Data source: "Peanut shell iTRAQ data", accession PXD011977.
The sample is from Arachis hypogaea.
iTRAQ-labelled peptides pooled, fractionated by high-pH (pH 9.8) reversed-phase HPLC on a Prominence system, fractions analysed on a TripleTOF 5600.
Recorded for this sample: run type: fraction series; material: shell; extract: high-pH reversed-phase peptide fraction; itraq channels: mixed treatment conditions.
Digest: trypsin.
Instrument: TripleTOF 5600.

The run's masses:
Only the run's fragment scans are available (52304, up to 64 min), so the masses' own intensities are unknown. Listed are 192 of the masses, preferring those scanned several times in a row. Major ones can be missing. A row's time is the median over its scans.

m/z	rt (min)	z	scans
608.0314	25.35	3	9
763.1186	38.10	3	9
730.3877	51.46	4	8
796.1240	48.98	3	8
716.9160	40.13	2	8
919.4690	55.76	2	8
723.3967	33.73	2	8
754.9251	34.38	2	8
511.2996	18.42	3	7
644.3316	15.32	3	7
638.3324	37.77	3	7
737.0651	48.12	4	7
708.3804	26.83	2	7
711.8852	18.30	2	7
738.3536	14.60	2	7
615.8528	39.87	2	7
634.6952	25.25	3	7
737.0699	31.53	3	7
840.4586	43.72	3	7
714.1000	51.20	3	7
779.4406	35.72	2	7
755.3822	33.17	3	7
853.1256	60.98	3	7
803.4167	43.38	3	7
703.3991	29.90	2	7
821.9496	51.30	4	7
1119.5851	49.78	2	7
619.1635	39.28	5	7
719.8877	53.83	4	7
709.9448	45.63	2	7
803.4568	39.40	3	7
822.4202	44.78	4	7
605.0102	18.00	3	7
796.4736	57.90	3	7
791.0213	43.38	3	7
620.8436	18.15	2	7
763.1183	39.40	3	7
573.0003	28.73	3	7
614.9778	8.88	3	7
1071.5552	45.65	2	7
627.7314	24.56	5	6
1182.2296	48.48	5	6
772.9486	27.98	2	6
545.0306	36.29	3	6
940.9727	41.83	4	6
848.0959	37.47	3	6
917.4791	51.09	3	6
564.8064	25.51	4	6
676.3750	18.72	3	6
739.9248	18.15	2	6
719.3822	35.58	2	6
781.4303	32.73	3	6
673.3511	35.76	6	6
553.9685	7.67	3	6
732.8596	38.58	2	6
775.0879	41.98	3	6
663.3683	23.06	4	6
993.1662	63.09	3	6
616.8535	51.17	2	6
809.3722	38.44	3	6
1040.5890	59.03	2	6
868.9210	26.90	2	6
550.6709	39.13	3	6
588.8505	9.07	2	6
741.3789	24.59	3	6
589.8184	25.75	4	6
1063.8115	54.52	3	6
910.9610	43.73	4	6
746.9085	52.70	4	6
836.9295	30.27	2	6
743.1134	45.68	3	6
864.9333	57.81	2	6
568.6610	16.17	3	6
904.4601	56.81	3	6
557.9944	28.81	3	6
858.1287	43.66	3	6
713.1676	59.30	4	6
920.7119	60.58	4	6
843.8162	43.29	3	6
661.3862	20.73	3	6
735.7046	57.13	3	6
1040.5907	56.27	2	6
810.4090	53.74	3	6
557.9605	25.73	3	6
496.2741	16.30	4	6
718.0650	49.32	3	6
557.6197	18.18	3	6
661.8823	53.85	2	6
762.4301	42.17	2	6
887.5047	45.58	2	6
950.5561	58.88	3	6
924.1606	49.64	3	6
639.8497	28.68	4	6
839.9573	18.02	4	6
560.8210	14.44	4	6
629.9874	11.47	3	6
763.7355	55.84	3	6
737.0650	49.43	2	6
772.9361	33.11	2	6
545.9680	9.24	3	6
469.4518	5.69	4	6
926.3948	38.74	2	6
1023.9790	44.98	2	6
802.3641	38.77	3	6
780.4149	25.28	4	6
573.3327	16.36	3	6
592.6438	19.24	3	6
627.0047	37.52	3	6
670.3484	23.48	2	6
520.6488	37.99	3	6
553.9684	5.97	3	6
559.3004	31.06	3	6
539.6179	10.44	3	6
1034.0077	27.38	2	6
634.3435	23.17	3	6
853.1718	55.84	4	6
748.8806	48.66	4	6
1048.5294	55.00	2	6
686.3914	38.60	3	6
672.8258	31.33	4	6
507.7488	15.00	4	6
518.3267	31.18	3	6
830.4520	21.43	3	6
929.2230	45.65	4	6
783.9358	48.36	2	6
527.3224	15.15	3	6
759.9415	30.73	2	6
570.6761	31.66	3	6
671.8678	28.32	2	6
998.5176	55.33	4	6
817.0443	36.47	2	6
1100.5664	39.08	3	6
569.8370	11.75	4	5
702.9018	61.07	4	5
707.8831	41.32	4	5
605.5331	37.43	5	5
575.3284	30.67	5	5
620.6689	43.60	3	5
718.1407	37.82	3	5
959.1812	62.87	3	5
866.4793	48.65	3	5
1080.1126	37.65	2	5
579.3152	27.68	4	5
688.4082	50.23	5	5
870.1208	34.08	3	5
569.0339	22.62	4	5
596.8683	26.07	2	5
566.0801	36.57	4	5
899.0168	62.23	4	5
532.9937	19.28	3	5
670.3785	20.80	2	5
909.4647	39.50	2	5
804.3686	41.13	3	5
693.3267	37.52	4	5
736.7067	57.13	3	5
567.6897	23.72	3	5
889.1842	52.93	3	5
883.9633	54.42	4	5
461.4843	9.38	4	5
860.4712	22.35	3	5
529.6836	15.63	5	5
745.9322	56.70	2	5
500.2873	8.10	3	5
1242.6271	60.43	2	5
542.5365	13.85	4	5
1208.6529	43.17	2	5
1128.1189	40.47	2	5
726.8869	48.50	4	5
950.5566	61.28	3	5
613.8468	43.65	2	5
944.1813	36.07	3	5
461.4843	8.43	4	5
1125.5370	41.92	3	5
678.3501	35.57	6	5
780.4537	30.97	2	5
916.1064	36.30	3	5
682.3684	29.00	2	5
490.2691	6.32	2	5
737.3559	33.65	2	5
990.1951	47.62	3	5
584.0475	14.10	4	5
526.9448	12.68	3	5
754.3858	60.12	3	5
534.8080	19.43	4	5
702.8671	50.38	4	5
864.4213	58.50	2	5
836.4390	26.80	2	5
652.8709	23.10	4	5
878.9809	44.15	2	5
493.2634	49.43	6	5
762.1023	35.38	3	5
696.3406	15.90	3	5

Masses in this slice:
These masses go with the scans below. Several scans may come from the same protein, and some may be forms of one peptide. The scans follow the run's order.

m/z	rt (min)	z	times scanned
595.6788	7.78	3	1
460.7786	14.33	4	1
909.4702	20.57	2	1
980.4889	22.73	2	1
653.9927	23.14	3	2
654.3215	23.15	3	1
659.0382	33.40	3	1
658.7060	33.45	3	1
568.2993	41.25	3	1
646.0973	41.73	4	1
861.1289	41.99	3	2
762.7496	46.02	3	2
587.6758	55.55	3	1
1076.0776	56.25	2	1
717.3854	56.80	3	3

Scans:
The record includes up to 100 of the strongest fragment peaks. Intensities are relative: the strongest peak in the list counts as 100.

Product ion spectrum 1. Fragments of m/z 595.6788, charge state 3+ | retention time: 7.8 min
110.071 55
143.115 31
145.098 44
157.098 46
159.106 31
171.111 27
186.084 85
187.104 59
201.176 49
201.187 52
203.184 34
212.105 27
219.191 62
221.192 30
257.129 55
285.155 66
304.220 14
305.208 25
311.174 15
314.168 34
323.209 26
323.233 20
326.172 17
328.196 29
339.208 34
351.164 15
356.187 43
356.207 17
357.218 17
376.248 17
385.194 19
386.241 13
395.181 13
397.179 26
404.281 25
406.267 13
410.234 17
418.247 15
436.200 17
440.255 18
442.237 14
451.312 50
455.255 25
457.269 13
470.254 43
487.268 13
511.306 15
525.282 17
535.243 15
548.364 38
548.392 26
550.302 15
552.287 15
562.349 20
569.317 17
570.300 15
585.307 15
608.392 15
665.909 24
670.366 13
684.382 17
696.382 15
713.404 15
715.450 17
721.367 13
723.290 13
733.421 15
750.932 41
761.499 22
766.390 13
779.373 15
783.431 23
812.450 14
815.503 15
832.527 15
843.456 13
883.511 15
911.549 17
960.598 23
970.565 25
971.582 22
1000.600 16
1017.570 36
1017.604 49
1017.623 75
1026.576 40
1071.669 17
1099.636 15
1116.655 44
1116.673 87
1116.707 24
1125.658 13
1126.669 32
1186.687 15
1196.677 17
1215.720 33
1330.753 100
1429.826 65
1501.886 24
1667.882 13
Candidate peptides:
* VGQAVDVVGQAGRPK(itraq8), probability 99%
Protein: 26S proteasome non-ATPase regulatory subunit 2 homolog (Ahy_A03g015199, A0A445E060)
Identified fragments:
  157.098 b2
  285.155 b3
  305.208 tag ion
  314.168 int VDV
  328.196 a4
  356.187 b4
  451.312 y1
  455.255 b5
  548.364 y2
  552.287 b6-H2O
  750.932 y12^2
  761.499 y4
  815.503 y5-NH3
  832.527 y5
  960.598 y6
  1000.600 y7-NH3
  1017.604 y7
  1099.636 y8-NH3
  1116.673 y8
  1215.720 y9
  1330.753 y10
  1429.826 y11

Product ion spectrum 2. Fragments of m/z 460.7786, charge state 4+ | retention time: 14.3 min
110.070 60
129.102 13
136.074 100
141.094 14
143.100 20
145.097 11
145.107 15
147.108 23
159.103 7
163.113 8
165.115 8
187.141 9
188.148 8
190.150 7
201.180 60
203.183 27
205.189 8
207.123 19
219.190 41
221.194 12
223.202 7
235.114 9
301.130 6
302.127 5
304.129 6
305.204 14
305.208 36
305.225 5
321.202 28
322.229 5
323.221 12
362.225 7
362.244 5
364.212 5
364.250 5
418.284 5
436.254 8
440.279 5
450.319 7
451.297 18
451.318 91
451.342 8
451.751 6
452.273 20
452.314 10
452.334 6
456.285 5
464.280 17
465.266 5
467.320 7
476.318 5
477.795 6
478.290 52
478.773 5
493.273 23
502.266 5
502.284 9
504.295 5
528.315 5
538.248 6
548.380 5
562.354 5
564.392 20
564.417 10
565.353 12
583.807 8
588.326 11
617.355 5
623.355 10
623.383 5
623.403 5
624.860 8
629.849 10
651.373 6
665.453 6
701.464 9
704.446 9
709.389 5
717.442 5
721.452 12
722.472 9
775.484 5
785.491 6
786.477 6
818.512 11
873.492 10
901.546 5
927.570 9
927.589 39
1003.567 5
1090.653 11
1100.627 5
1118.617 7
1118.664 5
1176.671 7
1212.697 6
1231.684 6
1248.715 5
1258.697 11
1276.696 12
Candidate peptides:
* (itraq8)-FLRPHYGTLK(itraq8), probability 99%
Protein: 26S proteasome non-ATPase regulatory subunit 2 homolog (Ahy_A03g015199, A0A445E060)
Identified fragments:
  110.070 immonium H
  136.074 immonium Y
  305.208 tag ion
  451.318 y1
  452.273 b1
  456.285 parent-H2O^4
  478.290 b5^2
  564.392 y2
  565.353 b2
  588.326 b7^2
  629.849 b8-H2O^2
  665.453 y3
  704.446 b3-NH3
  721.452 b3
  722.472 y4
  818.512 b4
  1100.627 b6-H2O
  1118.617 b6
  1258.697 b8-H2O
  1276.696 b8

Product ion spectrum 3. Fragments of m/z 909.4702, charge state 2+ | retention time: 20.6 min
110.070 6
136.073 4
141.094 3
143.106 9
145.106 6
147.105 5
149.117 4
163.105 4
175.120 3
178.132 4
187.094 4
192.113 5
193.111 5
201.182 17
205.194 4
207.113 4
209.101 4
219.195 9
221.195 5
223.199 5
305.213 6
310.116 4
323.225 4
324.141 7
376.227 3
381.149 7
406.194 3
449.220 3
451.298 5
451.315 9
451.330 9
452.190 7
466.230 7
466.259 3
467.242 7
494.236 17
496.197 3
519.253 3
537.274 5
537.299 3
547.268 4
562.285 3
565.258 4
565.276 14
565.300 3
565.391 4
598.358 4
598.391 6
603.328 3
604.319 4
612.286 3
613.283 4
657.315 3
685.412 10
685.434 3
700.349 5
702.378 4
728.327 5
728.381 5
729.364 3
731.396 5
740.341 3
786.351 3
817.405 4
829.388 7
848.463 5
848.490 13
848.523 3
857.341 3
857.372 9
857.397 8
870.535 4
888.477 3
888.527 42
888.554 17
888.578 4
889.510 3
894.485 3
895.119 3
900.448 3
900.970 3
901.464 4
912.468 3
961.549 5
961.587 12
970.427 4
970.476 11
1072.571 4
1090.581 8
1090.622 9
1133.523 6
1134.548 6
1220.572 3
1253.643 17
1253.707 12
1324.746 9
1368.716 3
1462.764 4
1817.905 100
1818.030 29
Candidate peptides:
* LAGDHAYEIYSFK(itraq8), probability 99%
Protein: Uncharacterized protein (Ahy_A05g023646, A0A445D4P4)
Identified fragments:
  110.070 immonium H
  136.073 immonium Y
  305.213 tag ion
  310.116 int GDH
  381.149 int AGDH
  451.315 y1
  494.236 b5
  537.299 y6-NH3^2
  547.268 b6-H2O
  565.276 b6
  598.391 y2
  685.412 y3
  728.327 b7
  731.396 y9^2
  817.405 y11^2
  829.388 a8
  848.490 y4
  857.372 b8
  900.970 parent-NH3^2
  961.549 y5
  970.476 b9
  1090.622 y6
  1133.523 b10
  1220.572 b11

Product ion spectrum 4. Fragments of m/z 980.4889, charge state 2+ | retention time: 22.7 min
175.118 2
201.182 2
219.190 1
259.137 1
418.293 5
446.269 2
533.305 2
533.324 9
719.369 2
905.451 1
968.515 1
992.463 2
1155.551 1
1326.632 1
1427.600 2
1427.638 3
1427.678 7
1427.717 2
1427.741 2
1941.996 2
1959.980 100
Candidate peptides:
* (itraq8)-LDTGNYSWGSEAVTR, probability 95%
Protein: 40S ribosomal protein S8 (Ahy_A02g009999, A0A445EIR2)
Identified fragments:
  175.118 y1
  259.137 y2-NH3
  418.293 b1
  446.269 y4
  533.324 b2
  719.369 y7
  905.451 y8
  968.515 b6
  992.463 y9
  1155.551 y10
  1326.632 y12
  1427.638 y13
  1959.980 parent

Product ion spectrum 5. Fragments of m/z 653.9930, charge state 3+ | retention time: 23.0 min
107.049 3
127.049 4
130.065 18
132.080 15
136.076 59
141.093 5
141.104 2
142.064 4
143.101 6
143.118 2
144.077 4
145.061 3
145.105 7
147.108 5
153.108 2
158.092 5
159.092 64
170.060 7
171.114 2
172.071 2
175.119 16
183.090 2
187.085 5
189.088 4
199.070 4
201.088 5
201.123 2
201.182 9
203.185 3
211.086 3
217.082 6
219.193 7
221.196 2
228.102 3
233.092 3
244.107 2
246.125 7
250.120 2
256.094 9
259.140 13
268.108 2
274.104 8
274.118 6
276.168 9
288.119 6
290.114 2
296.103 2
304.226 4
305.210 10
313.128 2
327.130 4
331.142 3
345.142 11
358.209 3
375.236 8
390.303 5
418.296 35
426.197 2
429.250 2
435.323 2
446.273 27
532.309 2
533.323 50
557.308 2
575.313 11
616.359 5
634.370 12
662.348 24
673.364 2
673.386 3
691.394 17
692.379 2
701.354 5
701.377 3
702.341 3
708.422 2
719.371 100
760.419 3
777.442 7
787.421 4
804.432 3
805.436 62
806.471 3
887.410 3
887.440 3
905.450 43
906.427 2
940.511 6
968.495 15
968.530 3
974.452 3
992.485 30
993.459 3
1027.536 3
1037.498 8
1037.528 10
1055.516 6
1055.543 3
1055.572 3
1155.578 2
Same neutral mass as scan 4, at another charge and at about the same time. Recurring here: scan 4's b1, b2, b6, y1, y4, y7, y8 and y9.
Candidate peptides:
* (itraq8)-LDTGNYSWGSEAVTR, probability 99%
Protein: 40S ribosomal protein S8 (Ahy_A02g009999, A0A445EIR2)
Identified fragments:
  127.049 int GS-H2O
  136.076 immonium Y
  143.118 int AV-CO
  144.077 int GN-CO
  145.061 int GS
  158.092 y1-NH3
  159.092 immonium W
  171.114 int AV
  172.071 int GN
  175.119 y1
  189.088 int DT-CO
  199.070 int DT-H2O
  201.088 int EA
  201.123 int VT
  217.082 int DT
  244.107 int WG
  246.125 int SW-CO
  256.094 int DTG-H2O
  259.140 y2-NH3
  274.104 int DTG
  274.118 int SW
  276.168 y2
  288.119 int SEA
  305.210 tag ion
  313.128 int SWG-H2O
  331.142 int SWG
  345.142 int GSEA
  358.209 y3-NH3
  375.236 y3
  390.303 a1
  418.296 b1
  429.250 y4-NH3
  446.273 y4
  533.323 b2
  557.308 y5-H2O
  575.313 y5
  616.359 b3-H2O
  634.370 b3
  662.348 y6
  673.386 b4-H2O
  691.394 b4
  701.354 y7-H2O
  702.341 y7-NH3
  719.371 y7
  777.442 a5
  787.421 b5-H2O
  805.436 b5
  887.440 y8-H2O
  905.450 y8
  940.511 a6
  968.495 b6
  992.485 y9
  1027.536 a7
  1037.528 b7-H2O
  1055.543 b7

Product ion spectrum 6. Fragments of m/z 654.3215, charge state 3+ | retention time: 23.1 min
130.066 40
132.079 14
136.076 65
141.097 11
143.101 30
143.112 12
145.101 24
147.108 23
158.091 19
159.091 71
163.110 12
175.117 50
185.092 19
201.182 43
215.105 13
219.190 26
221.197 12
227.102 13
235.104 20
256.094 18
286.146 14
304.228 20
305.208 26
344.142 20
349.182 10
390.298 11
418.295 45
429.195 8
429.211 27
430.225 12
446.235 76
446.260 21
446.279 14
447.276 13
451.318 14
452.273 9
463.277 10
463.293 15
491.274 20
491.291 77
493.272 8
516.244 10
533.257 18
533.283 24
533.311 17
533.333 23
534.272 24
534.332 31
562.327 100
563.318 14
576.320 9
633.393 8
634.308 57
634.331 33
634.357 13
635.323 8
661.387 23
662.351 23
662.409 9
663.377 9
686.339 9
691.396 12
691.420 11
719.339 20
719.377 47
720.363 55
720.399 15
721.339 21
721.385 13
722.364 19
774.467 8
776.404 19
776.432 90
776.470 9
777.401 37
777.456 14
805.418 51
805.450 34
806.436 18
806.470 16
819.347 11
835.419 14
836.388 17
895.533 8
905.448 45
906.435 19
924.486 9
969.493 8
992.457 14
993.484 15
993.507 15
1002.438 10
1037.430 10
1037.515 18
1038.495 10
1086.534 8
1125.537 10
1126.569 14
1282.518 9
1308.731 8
Against scan 4, this peptide measures about 0.98 Da heavier. The peaks in common include scan 4's b1, b2, y1, y4, y7 and y8. Moved by the same mass: scan 4's b6 to 969.493.
Candidate peptides:
* (itraq8)-LDTGN(deam)YSWGSEAVTR, probability 90%
Protein: 40S ribosomal protein S8 (Ahy_A02g009999, A0A445EIR2)
Identified fragments:
  136.076 immonium Y
  158.091 y1-NH3
  159.091 immonium W
  175.117 y1
  390.298 a1
  418.295 b1
  446.279 y4
  533.333 b2
  662.351 y6
  691.396 b4
  719.377 y7
  806.436 b5
  905.448 y8
  969.493 b6
  1038.495 b7-H2O

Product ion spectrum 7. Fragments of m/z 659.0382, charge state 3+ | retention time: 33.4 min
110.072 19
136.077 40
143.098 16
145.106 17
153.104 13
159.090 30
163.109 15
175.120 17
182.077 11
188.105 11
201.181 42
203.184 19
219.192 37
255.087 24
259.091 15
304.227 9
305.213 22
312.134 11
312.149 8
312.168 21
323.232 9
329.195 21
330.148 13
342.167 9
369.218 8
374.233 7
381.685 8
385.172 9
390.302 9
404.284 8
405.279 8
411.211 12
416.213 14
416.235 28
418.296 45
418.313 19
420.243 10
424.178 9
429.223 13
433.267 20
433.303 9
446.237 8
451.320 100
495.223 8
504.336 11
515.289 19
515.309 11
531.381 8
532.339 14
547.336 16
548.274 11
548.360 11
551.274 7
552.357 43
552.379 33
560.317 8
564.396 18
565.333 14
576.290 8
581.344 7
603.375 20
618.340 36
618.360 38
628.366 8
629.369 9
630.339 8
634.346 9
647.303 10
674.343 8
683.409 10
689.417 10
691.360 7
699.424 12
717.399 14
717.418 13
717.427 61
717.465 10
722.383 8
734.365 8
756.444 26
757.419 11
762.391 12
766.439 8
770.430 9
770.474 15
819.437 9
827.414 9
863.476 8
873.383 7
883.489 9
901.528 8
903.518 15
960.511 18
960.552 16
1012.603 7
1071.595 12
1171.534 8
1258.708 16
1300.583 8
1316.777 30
Candidate peptides:
* (itraq8)-QANVPSLGFGALVSPGR via the M+1 peak, probability 99%
Protein: ABC transporter domain-containing protein (Ahy_B06g080584, A0A444YII7)
Identified fragments:
  175.120 y1
  305.213 tag ion
  312.168 y3-NH3
  329.195 y3
  405.279 a1
  433.267 b1
  515.289 y5
  618.360 b3
  628.366 y6
  629.369 y6 isotope
  699.424 y7
  717.418 b4
  756.444 y8
  883.489 b6-H2O
  903.518 y9
  960.511 y10
  1071.595 b8

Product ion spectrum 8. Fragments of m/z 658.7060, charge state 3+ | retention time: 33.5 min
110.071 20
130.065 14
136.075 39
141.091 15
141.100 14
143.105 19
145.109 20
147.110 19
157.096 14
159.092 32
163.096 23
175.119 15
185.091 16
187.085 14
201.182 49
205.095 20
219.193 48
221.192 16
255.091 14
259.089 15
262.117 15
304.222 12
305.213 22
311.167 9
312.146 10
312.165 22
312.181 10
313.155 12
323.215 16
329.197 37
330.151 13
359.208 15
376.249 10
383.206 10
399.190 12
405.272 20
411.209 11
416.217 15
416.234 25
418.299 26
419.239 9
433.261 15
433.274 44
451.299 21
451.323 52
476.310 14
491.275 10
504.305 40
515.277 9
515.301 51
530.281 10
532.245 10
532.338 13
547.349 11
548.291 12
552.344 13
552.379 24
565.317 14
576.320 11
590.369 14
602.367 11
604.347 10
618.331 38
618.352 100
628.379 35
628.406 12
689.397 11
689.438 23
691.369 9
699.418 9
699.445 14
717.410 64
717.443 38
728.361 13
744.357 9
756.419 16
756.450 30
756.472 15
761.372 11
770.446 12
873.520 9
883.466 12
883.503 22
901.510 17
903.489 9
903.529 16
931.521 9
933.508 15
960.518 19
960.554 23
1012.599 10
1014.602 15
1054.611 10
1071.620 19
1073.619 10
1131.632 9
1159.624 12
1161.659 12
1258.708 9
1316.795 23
Candidate peptides:
* (itraq8)-QANVPSLGFGALVSPGR, probability 99%
Protein: ABC transporter domain-containing protein (Ahy_B06g080584, A0A444YII7)
Identified fragments:
  175.119 y1
  305.213 tag ion
  312.165 y3-NH3
  329.197 y3
  405.272 a1
  416.234 y4
  433.274 b1
  476.310 a2
  504.305 b2
  515.301 y5
  590.369 a3
  618.352 b3
  628.379 y6
  699.418 y7
  717.410 b4
  756.450 y8
  873.520 a6
  883.503 b6-H2O
  901.510 b6
  903.489 y9
  960.518 y10
  1014.602 b7
  1071.620 b8
  1073.619 y11

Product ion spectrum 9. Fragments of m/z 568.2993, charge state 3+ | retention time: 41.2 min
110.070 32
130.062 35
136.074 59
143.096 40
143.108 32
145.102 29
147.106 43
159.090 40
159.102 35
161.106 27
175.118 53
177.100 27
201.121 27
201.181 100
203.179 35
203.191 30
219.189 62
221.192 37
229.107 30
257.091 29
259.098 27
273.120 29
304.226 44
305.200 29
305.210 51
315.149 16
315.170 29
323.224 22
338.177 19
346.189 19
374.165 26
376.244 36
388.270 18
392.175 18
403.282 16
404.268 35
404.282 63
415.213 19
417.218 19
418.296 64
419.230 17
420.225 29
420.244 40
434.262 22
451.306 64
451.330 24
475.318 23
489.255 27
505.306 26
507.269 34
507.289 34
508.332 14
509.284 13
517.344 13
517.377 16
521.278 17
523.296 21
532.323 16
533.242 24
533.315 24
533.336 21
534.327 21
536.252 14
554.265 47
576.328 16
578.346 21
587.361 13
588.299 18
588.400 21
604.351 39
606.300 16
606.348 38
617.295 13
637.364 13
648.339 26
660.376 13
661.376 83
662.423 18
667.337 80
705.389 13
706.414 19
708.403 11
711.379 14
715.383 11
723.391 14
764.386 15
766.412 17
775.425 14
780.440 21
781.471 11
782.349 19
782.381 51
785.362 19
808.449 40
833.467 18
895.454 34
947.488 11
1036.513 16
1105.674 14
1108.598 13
Candidate peptides:
* (itraq8)-VEAGFLDLYTDR, probability 99%
Protein: Fungal lipase-type domain-containing protein (Ahy_A06g026395, A0A445CKC6)
Identified fragments:
  136.074 immonium Y
  175.118 y1
  273.120 y2-NH3
  305.210 tag ion
  374.165 y3-NH3
  404.282 b1
  533.315 b2
  536.252 y4-H2O
  554.265 y4
  604.351 b3
  661.376 b4
  667.337 y5
  782.381 y6
  808.449 b5
  895.454 y7

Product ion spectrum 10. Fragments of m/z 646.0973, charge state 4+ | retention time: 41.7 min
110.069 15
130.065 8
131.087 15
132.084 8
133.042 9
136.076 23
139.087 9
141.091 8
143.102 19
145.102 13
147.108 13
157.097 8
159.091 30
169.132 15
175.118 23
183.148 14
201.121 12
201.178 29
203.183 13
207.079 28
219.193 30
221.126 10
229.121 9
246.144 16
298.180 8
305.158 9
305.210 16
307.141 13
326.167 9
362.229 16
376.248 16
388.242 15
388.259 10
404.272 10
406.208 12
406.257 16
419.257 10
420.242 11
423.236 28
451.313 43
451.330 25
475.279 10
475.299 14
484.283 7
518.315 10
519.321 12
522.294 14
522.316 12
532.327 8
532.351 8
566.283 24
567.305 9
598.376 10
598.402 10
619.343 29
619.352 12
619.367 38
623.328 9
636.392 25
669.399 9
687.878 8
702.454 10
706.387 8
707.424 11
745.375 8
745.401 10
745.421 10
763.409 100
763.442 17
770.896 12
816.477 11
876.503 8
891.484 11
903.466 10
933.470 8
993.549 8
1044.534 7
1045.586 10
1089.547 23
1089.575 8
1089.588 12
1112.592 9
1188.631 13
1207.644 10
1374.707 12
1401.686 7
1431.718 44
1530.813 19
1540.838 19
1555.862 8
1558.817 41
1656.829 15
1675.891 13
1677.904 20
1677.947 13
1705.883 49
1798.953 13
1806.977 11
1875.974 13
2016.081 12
Candidate peptides:
* (itraq8)-TC(cam)PLDVIRDPSFIGSPVTFR, probability 99%
Protein: Uncharacterized protein (Ahy_A05g023646, A0A445D4P4)
Identified fragments:
  133.042 immonium C(cam)
  175.118 y1
  305.158 y2-NH3
  305.210 tag ion
  406.208 y3-NH3
  406.257 b1
  423.236 y3
  484.283 int DVIR
  522.294 y4
  566.283 b2
  619.352 y5
  687.878 b9^2
  706.387 y6
  745.401 y7-H2O
  763.409 y7
  770.896 b11-H2O^2
  876.503 y8
  903.466 y16^2
  1207.644 y11
  1530.813 a11
  1540.838 b11-H2O
  1558.817 b11
  1705.883 b12
  1875.974 b14
  2016.081 y18

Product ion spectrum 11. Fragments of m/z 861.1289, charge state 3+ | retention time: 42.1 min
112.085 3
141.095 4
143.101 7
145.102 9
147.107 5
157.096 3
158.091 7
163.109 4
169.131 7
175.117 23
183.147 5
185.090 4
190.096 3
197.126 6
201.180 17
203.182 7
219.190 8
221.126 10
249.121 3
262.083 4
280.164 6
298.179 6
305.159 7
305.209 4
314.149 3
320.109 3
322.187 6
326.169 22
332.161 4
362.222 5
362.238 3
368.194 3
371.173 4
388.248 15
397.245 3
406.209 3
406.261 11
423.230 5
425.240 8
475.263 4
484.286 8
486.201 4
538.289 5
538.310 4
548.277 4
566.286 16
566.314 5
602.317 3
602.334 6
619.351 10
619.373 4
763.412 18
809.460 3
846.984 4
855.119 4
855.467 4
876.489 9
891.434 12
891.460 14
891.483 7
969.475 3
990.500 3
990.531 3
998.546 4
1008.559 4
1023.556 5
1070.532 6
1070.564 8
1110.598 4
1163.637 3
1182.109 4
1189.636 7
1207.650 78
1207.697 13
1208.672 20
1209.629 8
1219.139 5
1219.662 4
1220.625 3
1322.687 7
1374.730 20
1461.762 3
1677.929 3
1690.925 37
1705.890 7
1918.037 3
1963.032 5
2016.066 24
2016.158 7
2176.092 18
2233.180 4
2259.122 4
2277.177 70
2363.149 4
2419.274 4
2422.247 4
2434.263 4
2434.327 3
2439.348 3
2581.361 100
The same neutral mass as scan 10, at another charge and at about the same time. The peaks in common include that scan's b12, y1, y3, y5, y7, y8, y11 and y18.
Candidate peptides:
* (itraq8)-TC(cam)PLDVIRDPSFIGSPVTFR, probability 99%
Protein: Uncharacterized protein (Ahy_A05g023646, A0A445D4P4)
Identified fragments:
  157.096 int PS-CO
  158.091 y1-NH3
  175.117 y1
  185.090 int PS
  197.126 int PV
  221.126 int TF-CO
  249.121 int TF
  280.164 int PVT-H2O
  298.179 int PVT
  305.159 y2-NH3
  314.149 int PSF-H2O
  322.187 y2
  326.169 int PLD
  332.161 int PSF
  371.173 int C(cam)PL
  406.209 y3-NH3
  406.261 b1
  423.230 y3
  425.240 int PLDV
  484.286 int DVIR
  486.201 int C(cam)PLD
  538.289 a2
  548.277 b2-H2O
  566.286 b2
  602.334 y5-NH3
  619.351 y5
  763.412 y7
  855.119 parent-H2O^3
  855.467 parent-NH3^3
  876.489 y8
  891.460 b5
  990.531 b6
  1008.559 y18^2
  1023.556 y9
  1110.598 y10
  1189.636 y11-H2O
  1207.650 y11
  1322.687 y12
  1374.730 b9
  1461.762 y13-NH3
  1690.925 y15
  1705.890 b12
  1963.032 b15
  2016.066 y18
  2176.092 y19
  2581.361 parent

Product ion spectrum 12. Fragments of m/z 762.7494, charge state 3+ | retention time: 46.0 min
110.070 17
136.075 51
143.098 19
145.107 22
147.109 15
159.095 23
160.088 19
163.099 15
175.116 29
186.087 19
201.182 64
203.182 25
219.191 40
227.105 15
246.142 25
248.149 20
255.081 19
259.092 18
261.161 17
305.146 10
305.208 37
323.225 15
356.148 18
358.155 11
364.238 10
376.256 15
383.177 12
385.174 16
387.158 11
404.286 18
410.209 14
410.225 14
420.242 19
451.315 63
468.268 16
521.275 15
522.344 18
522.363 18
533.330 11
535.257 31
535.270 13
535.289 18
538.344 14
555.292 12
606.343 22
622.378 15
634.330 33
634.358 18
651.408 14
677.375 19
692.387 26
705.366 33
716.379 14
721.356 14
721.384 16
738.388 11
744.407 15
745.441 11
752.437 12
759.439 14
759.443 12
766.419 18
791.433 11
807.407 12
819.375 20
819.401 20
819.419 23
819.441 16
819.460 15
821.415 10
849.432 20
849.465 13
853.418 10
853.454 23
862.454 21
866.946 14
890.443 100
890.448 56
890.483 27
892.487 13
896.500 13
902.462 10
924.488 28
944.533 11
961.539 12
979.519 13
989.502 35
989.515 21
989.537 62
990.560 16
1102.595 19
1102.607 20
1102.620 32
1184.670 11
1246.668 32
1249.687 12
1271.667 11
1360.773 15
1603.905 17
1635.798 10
Candidate peptides:
* (itraq8)-DDVANAVLFLASDEAK(itraq8), probability 99%
Protein: Short-chain alcohol dehydrogenase/reductase (ABA2, A0A3S8X8E5)
Identified fragments:
  420.242 b1
  451.315 y1
  522.363 y2
  535.270 b2
  606.343 a3
  634.330 b3
  651.408 y3
  677.375 a4
  705.366 b4
  766.419 y4
  791.433 y12^2
  819.419 b5
  853.454 y5
  862.454 a6
  890.448 b6
  924.488 y6
  989.515 b7
  1102.607 b8
  1184.670 y8
  1249.687 b9

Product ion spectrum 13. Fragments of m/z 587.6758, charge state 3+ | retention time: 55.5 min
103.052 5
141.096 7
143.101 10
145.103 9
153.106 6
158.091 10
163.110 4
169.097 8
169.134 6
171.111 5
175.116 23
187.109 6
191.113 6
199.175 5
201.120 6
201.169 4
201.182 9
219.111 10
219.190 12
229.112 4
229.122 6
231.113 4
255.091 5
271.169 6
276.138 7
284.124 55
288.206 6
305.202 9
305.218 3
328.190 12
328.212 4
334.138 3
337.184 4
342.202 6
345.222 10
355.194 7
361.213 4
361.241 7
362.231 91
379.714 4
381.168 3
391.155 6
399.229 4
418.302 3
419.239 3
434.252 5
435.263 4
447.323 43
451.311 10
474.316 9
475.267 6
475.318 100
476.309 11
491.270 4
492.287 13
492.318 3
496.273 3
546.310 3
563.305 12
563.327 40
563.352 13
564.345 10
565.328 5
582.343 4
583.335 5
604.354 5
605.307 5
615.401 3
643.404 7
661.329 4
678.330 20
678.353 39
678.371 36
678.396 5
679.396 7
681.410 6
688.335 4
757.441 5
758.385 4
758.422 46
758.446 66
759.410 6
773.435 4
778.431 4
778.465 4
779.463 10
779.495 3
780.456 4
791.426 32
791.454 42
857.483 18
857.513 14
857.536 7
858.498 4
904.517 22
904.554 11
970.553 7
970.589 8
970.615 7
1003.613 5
Candidate peptides:
* (itraq8)-GIPADVLIN(deam)AFGLR, probability 99%
Protein: Cupin type-1 domain-containing protein (Ahy_B02g058604, A0A445AEY9)
Identified fragments:
  158.091 y1-NH3
  169.097 int PA
  171.111 int GL
  175.116 y1
  219.111 int AF
  284.124 int PAD
  288.206 y2
  334.138 int N(deam)AF
  342.202 int LIN(deam)
  345.222 y3
  362.231 b1
  447.323 a2
  475.267 y4-NH3
  475.318 b2
  492.287 y4
  496.273 int PADVL
  546.310 y5-NH3
  563.327 y5
  643.404 b4
  661.329 y6-NH3
  678.353 y6
  758.446 b5
  791.454 y7
  857.513 b6
  904.517 y8
  970.589 b7
  1003.613 y9

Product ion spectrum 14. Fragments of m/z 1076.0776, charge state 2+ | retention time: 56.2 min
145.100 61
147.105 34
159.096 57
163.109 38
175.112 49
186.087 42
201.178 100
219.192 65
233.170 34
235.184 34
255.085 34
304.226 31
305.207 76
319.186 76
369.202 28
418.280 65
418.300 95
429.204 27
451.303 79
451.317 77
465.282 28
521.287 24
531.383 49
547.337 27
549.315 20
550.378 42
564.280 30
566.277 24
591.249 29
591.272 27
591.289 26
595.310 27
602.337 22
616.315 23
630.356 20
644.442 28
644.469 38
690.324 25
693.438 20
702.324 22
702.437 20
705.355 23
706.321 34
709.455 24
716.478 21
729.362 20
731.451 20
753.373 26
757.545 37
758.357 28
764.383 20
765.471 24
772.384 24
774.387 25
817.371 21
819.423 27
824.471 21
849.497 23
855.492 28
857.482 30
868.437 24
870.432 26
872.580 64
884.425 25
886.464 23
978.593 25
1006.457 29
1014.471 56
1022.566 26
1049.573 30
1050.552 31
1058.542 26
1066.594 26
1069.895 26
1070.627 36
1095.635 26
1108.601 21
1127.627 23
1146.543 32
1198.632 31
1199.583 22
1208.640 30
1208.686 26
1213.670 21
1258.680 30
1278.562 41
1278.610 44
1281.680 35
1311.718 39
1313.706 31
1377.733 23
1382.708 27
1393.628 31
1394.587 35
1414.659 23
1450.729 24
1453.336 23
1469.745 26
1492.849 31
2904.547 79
Candidate peptides:
* (itraq8)-ILLLDEATSALDAESER via the M+1 peak, probability 70%
Protein: ABC transporter domain-containing protein (Ahy_B06g080584, A0A444YII7), if the peptide is right
Identified fragments:
  418.300 b1
  531.383 b2
  566.277 y11-H2O^2
  591.272 y5
  644.469 b3
  757.545 b4
  872.580 b5
  1066.594 parent-H2O^2
  1278.562 y12
  1393.628 y13

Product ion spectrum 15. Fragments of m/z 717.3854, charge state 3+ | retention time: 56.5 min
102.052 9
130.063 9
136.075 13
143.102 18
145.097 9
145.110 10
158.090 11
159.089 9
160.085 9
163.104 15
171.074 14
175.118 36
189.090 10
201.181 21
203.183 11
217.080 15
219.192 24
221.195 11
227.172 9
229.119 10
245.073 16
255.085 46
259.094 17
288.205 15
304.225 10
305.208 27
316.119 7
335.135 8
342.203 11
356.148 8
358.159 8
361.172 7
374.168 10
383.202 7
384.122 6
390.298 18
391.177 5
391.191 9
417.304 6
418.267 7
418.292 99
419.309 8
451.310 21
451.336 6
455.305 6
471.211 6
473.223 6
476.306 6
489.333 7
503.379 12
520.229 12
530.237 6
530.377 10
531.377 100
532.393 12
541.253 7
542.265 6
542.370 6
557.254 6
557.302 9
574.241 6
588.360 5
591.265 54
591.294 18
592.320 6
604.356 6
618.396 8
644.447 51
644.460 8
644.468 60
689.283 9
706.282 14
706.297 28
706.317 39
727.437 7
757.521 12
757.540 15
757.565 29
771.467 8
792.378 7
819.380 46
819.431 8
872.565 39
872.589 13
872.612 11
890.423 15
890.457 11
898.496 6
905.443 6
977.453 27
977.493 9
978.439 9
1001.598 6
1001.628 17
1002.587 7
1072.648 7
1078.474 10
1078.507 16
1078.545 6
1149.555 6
Candidate peptides:
* (itraq8)-ILLLDEATSALDAESER, probability 99%
Protein: ABC transporter domain-containing protein (Ahy_B06g080584, A0A444YII7)
Identified fragments:
  158.090 y1-NH3
  175.118 y1
  217.080 int ES
  227.172 int LL
  229.119 int LD
  245.073 int DE
  358.159 int LDE
  374.168 y3-NH3
  390.298 a1
  391.191 y3
  418.292 b1
  503.379 a2
  520.229 y4
  531.377 b2
  574.241 y5-NH3
  591.265 y5
  644.468 b3
  689.283 y6-NH3
  706.297 y6
  757.540 b4
  819.380 y7
  872.565 b5
  890.423 y8
  977.453 y9
  1001.628 b6
  1072.648 b7
  1078.507 y10
  1149.555 y11

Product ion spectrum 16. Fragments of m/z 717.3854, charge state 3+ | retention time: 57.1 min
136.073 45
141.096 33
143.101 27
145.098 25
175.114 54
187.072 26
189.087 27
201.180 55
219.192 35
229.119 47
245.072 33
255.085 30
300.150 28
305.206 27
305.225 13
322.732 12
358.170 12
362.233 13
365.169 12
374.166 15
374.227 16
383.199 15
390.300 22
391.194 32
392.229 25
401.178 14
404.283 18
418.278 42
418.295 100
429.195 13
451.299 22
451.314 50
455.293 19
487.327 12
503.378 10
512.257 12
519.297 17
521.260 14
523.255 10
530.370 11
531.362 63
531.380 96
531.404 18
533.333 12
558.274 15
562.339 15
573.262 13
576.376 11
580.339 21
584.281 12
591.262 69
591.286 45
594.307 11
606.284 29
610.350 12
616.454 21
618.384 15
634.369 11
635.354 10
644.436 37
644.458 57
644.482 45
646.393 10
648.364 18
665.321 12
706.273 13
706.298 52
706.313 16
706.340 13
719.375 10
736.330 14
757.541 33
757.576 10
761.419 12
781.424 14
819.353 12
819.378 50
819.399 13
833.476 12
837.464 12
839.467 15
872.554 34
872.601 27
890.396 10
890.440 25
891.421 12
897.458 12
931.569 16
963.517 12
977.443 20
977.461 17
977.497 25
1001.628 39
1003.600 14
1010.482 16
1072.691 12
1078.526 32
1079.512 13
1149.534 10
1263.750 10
The same precursor as scan 15. Shared peaks include that scan's b4, b6, y3, y5, y6, y7, y9 and y11.
Candidate peptides:
* (itraq8)-ILLLDEATSALDAESER, probability 99%
Protein: ABC transporter domain-containing protein (Ahy_B06g080584, A0A444YII7)
Identified fragments:
  374.166 y3-NH3
  390.300 a1
  391.194 y3
  418.295 b1
  429.195 int LDEA
  503.378 a2
  531.380 b2
  573.262 y5-H2O
  591.262 y5
  644.458 b3
  706.298 y6
  757.541 b4
  819.378 y7
  977.461 y9
  1001.628 b6
  1149.534 y11

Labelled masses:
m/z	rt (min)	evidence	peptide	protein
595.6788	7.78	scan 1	VGQAVDVVGQAGRPK(itraq8)	26S proteasome non-ATPase regulatory subunit 2 homolog (A0A445E060)
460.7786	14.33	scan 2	(itraq8)-FLRPHYGTLK(itraq8)	26S proteasome non-ATPase regulatory subunit 2 homolog (A0A445E060)
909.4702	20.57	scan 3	LAGDHAYEIYSFK(itraq8)	Uncharacterized protein (A0A445D4P4)
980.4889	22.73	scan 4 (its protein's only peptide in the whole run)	(itraq8)-LDTGNYSWGSEAVTR	40S ribosomal protein S8 (A0A445EIR2) (rests on one peptide)
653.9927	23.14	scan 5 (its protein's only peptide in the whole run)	(itraq8)-LDTGNYSWGSEAVTR	40S ribosomal protein S8 (A0A445EIR2) (rests on one peptide)
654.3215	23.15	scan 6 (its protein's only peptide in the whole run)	(itraq8)-LDTGN(deam)YSWGSEAVTR	40S ribosomal protein S8 (A0A445EIR2) (rests on one peptide)
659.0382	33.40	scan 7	(itraq8)-QANVPSLGFGALVSPGR via the M+1 peak	ABC transporter domain-containing protein (A0A444YII7)
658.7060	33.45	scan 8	(itraq8)-QANVPSLGFGALVSPGR	ABC transporter domain-containing protein (A0A444YII7)
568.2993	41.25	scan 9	(itraq8)-VEAGFLDLYTDR	Fungal lipase-type domain-containing protein (A0A445CKC6)
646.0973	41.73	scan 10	(itraq8)-TC(cam)PLDVIRDPSFIGSPVTFR	Uncharacterized protein (A0A445D4P4)
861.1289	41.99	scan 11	(itraq8)-TC(cam)PLDVIRDPSFIGSPVTFR	Uncharacterized protein (A0A445D4P4)
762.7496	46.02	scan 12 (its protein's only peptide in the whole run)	(itraq8)-DDVANAVLFLASDEAK(itraq8)	ABA2 (rests on one peptide)
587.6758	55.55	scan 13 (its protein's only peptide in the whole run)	(itraq8)-GIPADVLIN(deam)AFGLR	Cupin type-1 domain-containing protein (A0A445AEY9) (rests on one peptide)
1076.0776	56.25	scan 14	(itraq8)-ILLLDEATSALDAESER via the M+1 peak (uncertain)	ABC transporter domain-containing protein (A0A444YII7), if the peptide is right
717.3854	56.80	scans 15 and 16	(itraq8)-ILLLDEATSALDAESER	ABC transporter domain-containing protein (A0A444YII7)

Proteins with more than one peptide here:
- Scans 1 and 2: 2 peptides of 26S proteasome non-ATPase regulatory subunit 2 homolog (Ahy_A03g015199, A0A445E060). These scans cover residues 89-98 and 826-840 of its 889 residues.
- Scans 3, 10 and 11: 2 peptides of Uncharacterized protein (Ahy_A05g023646, A0A445D4P4). These scans cover residues 65-84 and 143-155 of its 210 residues.
- Scans 7, 8, 15 and 16: 2 peptides of ABC transporter domain-containing protein (Ahy_B06g080584, A0A444YII7). These scans cover residues 678-694 and 1153-1169 of its 1329 residues. Scan 14 may belong here too.